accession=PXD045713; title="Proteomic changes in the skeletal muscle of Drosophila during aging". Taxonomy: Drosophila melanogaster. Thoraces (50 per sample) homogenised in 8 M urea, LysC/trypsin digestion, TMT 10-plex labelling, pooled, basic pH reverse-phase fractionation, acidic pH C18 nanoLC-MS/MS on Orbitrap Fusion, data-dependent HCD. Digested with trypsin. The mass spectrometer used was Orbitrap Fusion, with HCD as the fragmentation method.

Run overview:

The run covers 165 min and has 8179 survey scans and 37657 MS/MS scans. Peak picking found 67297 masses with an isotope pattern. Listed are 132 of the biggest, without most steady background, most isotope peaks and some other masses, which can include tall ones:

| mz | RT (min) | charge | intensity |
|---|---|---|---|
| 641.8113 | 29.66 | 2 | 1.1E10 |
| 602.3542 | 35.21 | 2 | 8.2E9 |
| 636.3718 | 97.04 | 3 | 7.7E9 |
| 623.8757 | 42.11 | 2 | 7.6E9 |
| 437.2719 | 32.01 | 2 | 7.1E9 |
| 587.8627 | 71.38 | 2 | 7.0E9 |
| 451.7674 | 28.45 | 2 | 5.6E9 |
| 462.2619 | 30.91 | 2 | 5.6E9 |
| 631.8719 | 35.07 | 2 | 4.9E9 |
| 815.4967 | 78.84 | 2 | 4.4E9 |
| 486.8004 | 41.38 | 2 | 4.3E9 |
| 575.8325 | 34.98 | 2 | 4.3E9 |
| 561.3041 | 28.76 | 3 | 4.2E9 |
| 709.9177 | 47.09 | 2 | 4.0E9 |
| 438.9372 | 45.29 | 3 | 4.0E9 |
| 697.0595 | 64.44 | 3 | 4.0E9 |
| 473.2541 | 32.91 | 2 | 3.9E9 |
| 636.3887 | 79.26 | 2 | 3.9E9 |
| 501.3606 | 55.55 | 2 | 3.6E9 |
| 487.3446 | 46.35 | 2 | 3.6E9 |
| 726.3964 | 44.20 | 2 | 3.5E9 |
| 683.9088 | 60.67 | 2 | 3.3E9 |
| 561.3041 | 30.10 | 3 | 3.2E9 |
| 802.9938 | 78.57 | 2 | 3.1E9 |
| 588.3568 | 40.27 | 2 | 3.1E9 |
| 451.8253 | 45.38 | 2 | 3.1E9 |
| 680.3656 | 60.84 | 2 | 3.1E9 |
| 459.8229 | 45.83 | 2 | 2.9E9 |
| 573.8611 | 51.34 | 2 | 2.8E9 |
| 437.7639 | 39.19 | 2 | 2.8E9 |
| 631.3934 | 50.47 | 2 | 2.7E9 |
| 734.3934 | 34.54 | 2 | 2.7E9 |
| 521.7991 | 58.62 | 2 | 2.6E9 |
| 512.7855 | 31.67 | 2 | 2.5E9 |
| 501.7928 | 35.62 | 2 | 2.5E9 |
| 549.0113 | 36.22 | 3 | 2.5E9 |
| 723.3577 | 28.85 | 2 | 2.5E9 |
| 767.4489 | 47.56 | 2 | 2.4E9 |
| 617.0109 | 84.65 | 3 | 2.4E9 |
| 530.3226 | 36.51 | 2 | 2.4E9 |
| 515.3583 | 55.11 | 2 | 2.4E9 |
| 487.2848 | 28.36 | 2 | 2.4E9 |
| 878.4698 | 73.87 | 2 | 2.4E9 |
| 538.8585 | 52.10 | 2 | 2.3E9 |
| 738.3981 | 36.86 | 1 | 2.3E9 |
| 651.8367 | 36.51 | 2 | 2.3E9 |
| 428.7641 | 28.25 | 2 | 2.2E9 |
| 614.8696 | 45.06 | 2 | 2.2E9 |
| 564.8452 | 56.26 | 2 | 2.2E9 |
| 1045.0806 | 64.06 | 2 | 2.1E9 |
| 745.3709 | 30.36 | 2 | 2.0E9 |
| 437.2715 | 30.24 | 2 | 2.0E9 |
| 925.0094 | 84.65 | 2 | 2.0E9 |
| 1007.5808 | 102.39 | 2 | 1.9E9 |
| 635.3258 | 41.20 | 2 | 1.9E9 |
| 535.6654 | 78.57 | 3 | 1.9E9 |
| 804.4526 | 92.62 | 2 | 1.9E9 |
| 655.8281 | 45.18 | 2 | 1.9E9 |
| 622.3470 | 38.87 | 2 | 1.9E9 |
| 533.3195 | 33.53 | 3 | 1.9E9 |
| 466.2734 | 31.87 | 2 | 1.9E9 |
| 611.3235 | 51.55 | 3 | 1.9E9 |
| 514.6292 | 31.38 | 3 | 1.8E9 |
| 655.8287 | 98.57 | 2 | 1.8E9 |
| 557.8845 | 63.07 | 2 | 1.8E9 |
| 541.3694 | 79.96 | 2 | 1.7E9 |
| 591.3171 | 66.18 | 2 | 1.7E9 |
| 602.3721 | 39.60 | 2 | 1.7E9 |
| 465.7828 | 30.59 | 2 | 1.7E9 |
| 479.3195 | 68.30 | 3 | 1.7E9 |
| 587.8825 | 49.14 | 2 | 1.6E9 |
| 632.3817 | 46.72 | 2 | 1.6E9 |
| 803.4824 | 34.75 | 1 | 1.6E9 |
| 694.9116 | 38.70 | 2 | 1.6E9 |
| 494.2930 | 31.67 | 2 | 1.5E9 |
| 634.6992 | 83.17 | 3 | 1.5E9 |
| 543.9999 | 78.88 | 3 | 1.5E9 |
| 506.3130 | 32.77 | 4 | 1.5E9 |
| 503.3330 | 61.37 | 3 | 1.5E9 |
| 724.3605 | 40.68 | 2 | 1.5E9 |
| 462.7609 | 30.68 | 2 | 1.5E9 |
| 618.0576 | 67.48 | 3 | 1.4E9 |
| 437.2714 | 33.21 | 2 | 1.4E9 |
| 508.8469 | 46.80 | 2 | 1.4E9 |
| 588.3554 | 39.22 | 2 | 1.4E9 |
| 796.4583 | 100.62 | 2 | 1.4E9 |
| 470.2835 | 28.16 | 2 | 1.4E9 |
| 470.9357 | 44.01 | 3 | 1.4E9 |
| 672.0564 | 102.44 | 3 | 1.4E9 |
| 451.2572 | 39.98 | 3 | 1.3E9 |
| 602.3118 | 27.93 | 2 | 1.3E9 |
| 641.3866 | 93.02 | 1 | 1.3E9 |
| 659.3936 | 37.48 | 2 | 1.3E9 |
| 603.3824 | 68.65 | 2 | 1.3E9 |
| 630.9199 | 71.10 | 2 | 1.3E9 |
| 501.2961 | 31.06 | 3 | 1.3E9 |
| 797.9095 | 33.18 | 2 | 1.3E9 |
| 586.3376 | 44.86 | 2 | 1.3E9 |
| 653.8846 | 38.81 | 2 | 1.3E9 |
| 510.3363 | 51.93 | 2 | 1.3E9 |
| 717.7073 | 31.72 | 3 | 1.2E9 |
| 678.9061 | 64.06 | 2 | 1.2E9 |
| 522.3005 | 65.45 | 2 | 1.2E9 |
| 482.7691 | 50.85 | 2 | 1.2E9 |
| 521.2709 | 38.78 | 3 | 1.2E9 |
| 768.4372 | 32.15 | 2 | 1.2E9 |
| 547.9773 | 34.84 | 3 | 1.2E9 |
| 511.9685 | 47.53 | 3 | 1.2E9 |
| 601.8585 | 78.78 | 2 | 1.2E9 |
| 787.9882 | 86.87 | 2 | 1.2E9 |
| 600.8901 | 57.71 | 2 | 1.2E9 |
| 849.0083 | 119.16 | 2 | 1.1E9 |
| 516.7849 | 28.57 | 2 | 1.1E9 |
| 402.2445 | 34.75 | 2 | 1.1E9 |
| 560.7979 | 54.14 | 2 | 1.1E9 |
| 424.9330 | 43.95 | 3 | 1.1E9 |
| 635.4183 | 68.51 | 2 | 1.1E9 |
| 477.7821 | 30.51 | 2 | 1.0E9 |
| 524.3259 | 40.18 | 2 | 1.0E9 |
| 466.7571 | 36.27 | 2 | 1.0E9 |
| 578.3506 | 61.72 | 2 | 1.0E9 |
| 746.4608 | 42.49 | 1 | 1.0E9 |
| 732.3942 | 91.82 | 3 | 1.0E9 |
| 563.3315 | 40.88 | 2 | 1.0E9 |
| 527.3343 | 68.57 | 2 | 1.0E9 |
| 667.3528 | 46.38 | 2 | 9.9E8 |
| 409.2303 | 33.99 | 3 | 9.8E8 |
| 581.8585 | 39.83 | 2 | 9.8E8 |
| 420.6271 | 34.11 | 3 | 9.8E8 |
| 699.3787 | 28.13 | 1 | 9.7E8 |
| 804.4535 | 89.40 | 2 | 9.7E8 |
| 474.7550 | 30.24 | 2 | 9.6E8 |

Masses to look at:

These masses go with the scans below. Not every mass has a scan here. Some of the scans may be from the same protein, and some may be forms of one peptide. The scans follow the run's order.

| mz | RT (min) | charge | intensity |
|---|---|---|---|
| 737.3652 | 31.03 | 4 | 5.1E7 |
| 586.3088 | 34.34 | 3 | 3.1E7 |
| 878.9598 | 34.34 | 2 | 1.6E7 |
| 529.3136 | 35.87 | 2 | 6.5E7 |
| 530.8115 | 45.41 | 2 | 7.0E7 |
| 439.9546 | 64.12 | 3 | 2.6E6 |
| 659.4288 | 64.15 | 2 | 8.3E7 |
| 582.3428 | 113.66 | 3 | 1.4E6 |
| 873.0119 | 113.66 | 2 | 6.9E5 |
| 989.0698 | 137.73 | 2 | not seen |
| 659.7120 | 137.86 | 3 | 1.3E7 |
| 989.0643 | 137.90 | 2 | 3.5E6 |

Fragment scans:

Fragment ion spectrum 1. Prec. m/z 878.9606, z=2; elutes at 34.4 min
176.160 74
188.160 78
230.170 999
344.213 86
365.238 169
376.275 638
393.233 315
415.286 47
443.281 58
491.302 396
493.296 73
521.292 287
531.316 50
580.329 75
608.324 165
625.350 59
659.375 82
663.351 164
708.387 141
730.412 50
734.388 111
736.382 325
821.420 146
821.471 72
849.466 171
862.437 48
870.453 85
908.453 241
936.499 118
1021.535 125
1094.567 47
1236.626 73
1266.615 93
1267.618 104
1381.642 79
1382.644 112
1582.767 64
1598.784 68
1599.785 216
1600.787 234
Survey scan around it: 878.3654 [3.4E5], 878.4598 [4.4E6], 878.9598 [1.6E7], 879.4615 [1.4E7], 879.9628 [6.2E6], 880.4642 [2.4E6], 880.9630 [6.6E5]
Peptide call: [+229.1629]-YQSQLSSAGDDK[+229.1629]
Conf.: near certain
Protein: ATP synthase F(1) complex subunit delta, mitochondrial (ATPsyndelta, Q9W2X6)
Peak identities: y1 (376.28), y2 (491.30), y4 (663.35), y5 (734.39), y6 (821.42), y7 (908.45), y8 (1021.54), y10 (1236.63), b1 (393.23), b2 (521.29), b3 (608.32), b4 (736.38), b5 (849.47), b6 (936.50), b8 (1094.57), b10 (1266.62), b11 (1381.64), a1 (365.24), a2 (493.30), a3 (580.33), a4 (708.39), a5 (821.47), precursor-NH3^2+ (870.45), intact tag (230.17), b10 isotope (1267.62), b11 isotope (1382.64)

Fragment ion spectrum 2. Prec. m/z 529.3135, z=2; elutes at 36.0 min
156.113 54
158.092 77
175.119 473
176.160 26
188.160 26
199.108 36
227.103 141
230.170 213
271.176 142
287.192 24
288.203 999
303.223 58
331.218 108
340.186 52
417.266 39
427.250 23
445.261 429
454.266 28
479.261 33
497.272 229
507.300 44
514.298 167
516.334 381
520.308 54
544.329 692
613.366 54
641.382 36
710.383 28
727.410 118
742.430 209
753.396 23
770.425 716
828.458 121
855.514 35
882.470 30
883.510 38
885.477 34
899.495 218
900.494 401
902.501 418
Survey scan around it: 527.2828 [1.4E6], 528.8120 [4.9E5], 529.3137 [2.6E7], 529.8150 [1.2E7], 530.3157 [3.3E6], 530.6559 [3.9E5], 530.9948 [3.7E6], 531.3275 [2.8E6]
Peptide call: [+229.1629]-TNVPEIR
Conf.: near certain
Protein: AMP deaminase (AMPdeam, M9MS55)
Peak identities: y1 (175.12), y2 (288.20), y4 (514.30), y5 (613.37), y6 (727.41), b1 (331.22), b2 (445.26), b3 (544.33), b4 (641.38), b5 (770.43), b6 (883.51), y1-NH3 (158.09), y2-NH3 (271.18), y4-NH3 (497.27), y6-NH3 (710.38), b2-H2O (427.25), b5-NH3 (753.40), a1 (303.22), a2 (417.27), a3 (516.33), a5 (742.43), a6 (855.51), precursor-H2O^2+ (520.31), PE-CO internal (199.11), PE internal (227.10), PEI internal (340.19), intact tag (230.17)

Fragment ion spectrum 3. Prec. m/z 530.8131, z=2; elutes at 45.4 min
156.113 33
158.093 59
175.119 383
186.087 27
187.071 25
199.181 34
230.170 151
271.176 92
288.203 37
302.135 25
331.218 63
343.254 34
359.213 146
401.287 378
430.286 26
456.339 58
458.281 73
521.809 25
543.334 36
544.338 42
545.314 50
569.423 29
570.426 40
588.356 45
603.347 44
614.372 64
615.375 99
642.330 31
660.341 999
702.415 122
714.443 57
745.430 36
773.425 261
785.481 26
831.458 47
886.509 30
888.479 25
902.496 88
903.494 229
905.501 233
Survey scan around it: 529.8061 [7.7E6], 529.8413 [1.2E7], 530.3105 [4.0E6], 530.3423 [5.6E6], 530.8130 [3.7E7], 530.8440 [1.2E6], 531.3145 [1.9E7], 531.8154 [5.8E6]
Peptide call: [+229.1629]-EVSDIIR
Conf.: near certain
Protein: AMP deaminase (AMPdeam, M9MS55)
Peak identities: y1 (175.12), y2 (288.20), y3 (401.29), y5 (603.35), y6 (702.42), b1 (359.21), b2 (458.28), b3 (545.31), b4 (660.34), b5 (773.43), b6 (886.51), y1-NH3 (158.09), y2-NH3 (271.18), b4-H2O (642.33), a1 (331.22), a2 (430.29), a5 (745.43), precursor-H2O^2+ (521.81), VSD internal (302.14), intact tag (230.17)

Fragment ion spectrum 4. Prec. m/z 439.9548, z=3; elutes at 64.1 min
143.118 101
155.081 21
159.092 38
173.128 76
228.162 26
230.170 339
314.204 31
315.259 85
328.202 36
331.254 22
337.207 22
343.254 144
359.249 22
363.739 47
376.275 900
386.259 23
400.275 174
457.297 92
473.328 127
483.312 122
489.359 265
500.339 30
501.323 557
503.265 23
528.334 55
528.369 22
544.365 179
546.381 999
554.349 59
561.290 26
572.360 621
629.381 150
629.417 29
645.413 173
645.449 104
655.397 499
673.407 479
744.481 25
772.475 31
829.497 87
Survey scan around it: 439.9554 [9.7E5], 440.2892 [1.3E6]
Peptide call: [+229.1629]-LGTATVGLK[+229.1629]
Conf.: near certain
Protein: Proteasome subunit alpha type-1 (Prosalpha6, P12881)
Peak identities: y1 (376.28), y2 (489.36), y3 (546.38), y4 (645.45), b1 (343.25), b2 (400.28), b3 (501.32), b4 (572.36), b5 (673.41), b6 (772.48), b7 (829.50), y1-NH3 (359.25), y3-H2O (528.37), b3-H2O (483.31), b4-H2O (554.35), b5-H2O (655.40), a1 (315.26), a3 (473.33), a4 (544.37), a5 (645.41), a6 (744.48), intact tag (230.17)

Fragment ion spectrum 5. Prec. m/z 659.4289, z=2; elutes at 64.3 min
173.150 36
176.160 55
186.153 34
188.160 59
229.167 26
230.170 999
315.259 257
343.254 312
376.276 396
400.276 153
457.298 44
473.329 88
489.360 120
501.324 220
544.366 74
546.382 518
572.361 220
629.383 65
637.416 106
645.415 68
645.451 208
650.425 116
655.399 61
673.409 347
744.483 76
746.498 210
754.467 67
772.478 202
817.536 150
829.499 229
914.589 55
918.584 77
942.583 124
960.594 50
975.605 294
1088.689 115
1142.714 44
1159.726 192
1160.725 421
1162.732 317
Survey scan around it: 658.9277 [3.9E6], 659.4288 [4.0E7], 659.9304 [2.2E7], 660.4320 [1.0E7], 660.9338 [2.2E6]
Same neutral mass as scan 4, at another charge and at about the same time. The peaks in common include scan 4's b4, b5, b6, b7, y1, y2, y3 and y4.
Peptide call: [+229.1629]-LGTATVGLK[+229.1629]
Conf.: near certain
Protein: Proteasome subunit alpha type-1 (Prosalpha6, P12881)
Peak identities: y1 (376.28), y2 (489.36), y3 (546.38), y4 (645.45), y5 (746.50), y6 (817.54), y7 (918.58), y8 (975.61), b1 (343.25), b2 (400.28), b3 (501.32), b4 (572.36), b5 (673.41), b6 (772.48), b7 (829.50), b8 (942.58), b5-H2O (655.40), b6-H2O (754.47), a1 (315.26), a3 (473.33), a4 (544.37), a5 (645.42), a6 (744.48), a8 (914.59), precursor-H2O^2+ (650.43), intact tag (230.17)

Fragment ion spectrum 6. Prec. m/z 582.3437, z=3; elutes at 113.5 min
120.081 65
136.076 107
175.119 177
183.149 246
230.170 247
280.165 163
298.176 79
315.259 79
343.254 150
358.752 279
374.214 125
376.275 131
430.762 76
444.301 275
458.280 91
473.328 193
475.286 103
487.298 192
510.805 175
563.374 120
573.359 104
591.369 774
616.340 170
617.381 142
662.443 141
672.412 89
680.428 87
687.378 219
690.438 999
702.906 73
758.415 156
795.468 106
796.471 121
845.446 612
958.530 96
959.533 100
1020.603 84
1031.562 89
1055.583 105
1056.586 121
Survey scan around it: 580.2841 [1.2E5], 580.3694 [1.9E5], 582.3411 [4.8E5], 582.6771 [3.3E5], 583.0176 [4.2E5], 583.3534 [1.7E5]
Peptide call: [+229.1629]-ITFVPISAAELAQR
Conf.: near certain
Protein: Uncharacterized protein, isoform B (Dmel\CG42788, Q9VFD3)
Peak identities: y1 (175.12), y3 (374.21), y4 (487.30), y5 (616.34), y6 (687.38), y7 (758.42), y8 (845.45), y9 (958.53), y10 (1055.58), b1 (343.25), b2 (444.30), b3 (591.37), b4 (690.44), b3-H2O (573.36), a1 (315.26), a3 (563.37), a4 (662.44), PIS-H2O internal (280.17), PIS internal (298.18), F immonium (120.08), intact tag (230.17), y9 isotope (959.53), y10 isotope (1056.59)

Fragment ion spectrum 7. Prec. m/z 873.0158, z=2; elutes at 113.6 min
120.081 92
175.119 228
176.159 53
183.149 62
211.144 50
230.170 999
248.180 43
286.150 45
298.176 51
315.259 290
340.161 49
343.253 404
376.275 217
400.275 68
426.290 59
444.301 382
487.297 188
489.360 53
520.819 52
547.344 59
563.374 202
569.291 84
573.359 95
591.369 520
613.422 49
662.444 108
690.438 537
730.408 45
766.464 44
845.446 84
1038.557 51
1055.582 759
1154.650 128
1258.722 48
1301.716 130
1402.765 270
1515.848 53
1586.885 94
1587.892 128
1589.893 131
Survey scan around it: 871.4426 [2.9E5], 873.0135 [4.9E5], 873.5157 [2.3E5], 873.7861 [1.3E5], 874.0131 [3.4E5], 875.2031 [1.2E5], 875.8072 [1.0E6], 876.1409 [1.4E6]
Same neutral mass as scan 6, in a different charge state and at about the same time. Shared peaks include that scan's b1, b2, b3, b4, y1, y4, y8 and y10.
Peptide call: [+229.1629]-ITFVPISAAELAQR
Conf.: near certain
Protein: Uncharacterized protein, isoform B (Dmel\CG42788, Q9VFD3)
Peak identities: y1 (175.12), y4 (487.30), y8 (845.45), y10 (1055.58), y11 (1154.65), y12 (1301.72), y13 (1402.77), b1 (343.25), b2 (444.30), b3 (591.37), b4 (690.44), b10 (1258.72), y2-NH3 (286.15), y10-NH3 (1038.56), b2-H2O (426.29), b3-H2O (573.36), a1 (315.26), a3 (563.37), a4 (662.44), PI-CO internal (183.15), PI internal (211.14), PIS internal (298.18), PISAAE internal (569.29), F immonium (120.08), intact tag (230.17)

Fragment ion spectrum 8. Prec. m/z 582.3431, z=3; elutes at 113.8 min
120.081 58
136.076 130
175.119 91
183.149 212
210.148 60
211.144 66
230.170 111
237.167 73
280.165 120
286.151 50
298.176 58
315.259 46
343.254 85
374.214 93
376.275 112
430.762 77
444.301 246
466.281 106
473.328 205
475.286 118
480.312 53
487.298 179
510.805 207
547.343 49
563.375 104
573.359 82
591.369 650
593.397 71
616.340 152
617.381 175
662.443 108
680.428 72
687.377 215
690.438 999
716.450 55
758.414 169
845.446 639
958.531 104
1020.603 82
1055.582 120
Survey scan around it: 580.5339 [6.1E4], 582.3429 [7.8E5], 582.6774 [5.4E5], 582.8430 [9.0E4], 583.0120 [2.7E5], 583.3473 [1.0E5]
Same precursor as scan 6 and at about the same time. Recurring here: scan 6's y3, y4, y5, y6, y7, y8, y9 and y10.
Peptide call: [+229.1629]-ITFVPISAAELAQR
Conf.: near certain
Protein: Uncharacterized protein, isoform B (Dmel\CG42788, Q9VFD3)
Peak identities: y1 (175.12), y3 (374.21), y4 (487.30), y5 (616.34), y6 (687.38), y7 (758.41), y8 (845.45), y9 (958.53), y10 (1055.58), b1 (343.25), b2 (444.30), b3 (591.37), b4 (690.44), y2-NH3 (286.15), b3-H2O (573.36), a1 (315.26), a3 (563.38), a4 (662.44), PI-CO internal (183.15), PI internal (211.14), PIS-H2O internal (280.17), PIS internal (298.18), F immonium (120.08), intact tag (230.17)

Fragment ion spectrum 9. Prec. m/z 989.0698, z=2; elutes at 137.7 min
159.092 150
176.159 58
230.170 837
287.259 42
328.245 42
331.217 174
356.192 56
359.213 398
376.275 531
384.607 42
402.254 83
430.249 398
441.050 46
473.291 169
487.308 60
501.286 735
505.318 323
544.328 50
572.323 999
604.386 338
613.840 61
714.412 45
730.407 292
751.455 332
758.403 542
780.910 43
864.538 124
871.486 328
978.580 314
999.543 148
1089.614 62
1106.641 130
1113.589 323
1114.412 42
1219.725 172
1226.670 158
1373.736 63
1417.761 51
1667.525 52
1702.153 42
Peptide call: [+229.1629]-EAAAWLQNLFVEK[+229.1629]
Conf.: very likely
Protein: 1-Acylglycerol-3-phosphate O-acyltransferase 3, isoform E (Agpat3, D5AEK7)
Peak identities: y1 (376.28), y2 (505.32), y3 (604.39), y4 (751.46), y5 (864.54), y6 (978.58), y7 (1106.64), y8 (1219.73), b1 (359.21), b2 (430.25), b3 (501.29), b4 (572.32), b5 (758.40), b6 (871.49), b7 (999.54), b8 (1113.59), b9 (1226.67), b10 (1373.74), y2-H2O (487.31), y7-NH3 (1089.61), y10-NH3^2+ (730.41), a1 (331.22), a2 (402.25), a3 (473.29), a4 (544.33), LQN internal (356.19), W immonium (159.09), intact tag (230.17)

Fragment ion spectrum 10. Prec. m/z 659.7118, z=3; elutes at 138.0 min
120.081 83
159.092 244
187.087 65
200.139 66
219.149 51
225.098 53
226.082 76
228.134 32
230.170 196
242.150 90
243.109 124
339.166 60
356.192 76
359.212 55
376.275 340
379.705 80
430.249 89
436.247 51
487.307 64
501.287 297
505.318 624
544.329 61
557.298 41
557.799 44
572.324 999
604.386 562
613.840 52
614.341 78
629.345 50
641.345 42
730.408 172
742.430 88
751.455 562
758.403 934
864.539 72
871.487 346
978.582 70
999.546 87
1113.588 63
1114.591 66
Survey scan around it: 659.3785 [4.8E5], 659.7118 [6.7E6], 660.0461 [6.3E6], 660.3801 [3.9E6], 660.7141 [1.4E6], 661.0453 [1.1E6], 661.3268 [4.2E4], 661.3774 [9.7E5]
The same neutral mass as scan 9, at another charge and at about the same time. Shared peaks include scan 9's b7, b8, y1, y2, y3, y4, y5 and y6.
Peptide call: [+229.1629]-EAAAWLQNLFVEK[+229.1629]
Conf.: near certain
Protein: 1-Acylglycerol-3-phosphate O-acyltransferase 3, isoform E (Agpat3, D5AEK7)
Peak identities: y1 (376.28), y2 (505.32), y3 (604.39), y4 (751.46), y5 (864.54), y6 (978.58), b1 (359.21), b2 (430.25), b3 (501.29), b4 (572.32), b5 (758.40), b6 (871.49), b7 (999.55), b8 (1113.59), y2-H2O (487.31), y10-NH3^2+ (730.41), a4 (544.33), NL-CO internal (200.14), NL internal (228.13), LQ internal (242.15), QN internal (243.11), LQN internal (356.19), F immonium (120.08), W immonium (159.09), intact tag (230.17), b8 isotope (1114.59)

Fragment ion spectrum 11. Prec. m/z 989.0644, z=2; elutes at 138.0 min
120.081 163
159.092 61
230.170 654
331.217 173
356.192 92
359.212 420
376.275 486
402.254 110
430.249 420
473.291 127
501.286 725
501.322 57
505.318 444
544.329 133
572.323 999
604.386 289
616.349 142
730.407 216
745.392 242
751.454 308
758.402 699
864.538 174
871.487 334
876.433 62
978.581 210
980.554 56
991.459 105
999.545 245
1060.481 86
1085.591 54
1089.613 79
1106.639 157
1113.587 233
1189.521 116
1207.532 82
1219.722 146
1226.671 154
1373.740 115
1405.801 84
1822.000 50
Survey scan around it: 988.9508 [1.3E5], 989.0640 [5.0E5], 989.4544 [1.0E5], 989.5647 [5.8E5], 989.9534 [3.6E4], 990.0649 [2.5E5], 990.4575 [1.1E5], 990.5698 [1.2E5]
The same neutral mass as scan 10, in a different charge state and at about the same time. Recurring here: that scan's b7, b8, y1, y2, y3, y4, y5 and y6.
Peptide call: [+229.1629]-EAAAWLQNLFVEK[+229.1629]
Conf.: near certain
Protein: 1-Acylglycerol-3-phosphate O-acyltransferase 3, isoform E (Agpat3, D5AEK7)
Peak identities: y1 (376.28), y2 (505.32), y3 (604.39), y4 (751.45), y5 (864.54), y6 (978.58), y7 (1106.64), y8 (1219.72), y9 (1405.80), b1 (359.21), b2 (430.25), b3 (501.29), b4 (572.32), b5 (758.40), b6 (871.49), b7 (999.55), b8 (1113.59), b9 (1226.67), b10 (1373.74), y7-NH3 (1089.61), y10-NH3^2+ (730.41), a1 (331.22), a2 (402.25), a3 (473.29), a4 (544.33), a8 (1085.59), precursor-NH3^2+ (980.55), LQN internal (356.19), F immonium (120.08), W immonium (159.09), intact tag (230.17)

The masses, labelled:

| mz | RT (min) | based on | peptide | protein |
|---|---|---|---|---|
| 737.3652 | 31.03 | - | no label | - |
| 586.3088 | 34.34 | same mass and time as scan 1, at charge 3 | [+229.1629]-YQSQLSSAGDDK[+229.1629] | ATPsyndelta |
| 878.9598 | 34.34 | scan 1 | [+229.1629]-YQSQLSSAGDDK[+229.1629] | ATPsyndelta |
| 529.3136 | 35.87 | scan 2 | [+229.1629]-TNVPEIR | AMPdeam |
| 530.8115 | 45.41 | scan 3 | [+229.1629]-EVSDIIR | AMPdeam |
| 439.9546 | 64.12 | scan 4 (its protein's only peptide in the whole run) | [+229.1629]-LGTATVGLK[+229.1629] | Prosalpha6 (rests on one peptide) |
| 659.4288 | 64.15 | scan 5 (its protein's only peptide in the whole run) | [+229.1629]-LGTATVGLK[+229.1629] | Prosalpha6 (rests on one peptide) |
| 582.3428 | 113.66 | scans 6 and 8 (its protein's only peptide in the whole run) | [+229.1629]-ITFVPISAAELAQR | Uncharacterized protein, isoform B (Q9VFD3) (rests on one peptide) |
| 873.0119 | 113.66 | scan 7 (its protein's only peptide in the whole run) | [+229.1629]-ITFVPISAAELAQR | Uncharacterized protein, isoform B (Q9VFD3) (rests on one peptide) |
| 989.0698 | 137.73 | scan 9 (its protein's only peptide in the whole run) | [+229.1629]-EAAAWLQNLFVEK[+229.1629] | Agpat3 (rests on one peptide) |
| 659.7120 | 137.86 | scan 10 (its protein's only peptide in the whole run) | [+229.1629]-EAAAWLQNLFVEK[+229.1629] | Agpat3 (rests on one peptide) |
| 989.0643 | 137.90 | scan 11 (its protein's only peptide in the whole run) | [+229.1629]-EAAAWLQNLFVEK[+229.1629] | Agpat3 (rests on one peptide) |

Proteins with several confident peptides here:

- Scans 2 and 3: 2 peptides of AMP deaminase (AMPdeam, M9MS55). These scans cover residues 202-208 and 753-759 of its 789 residues.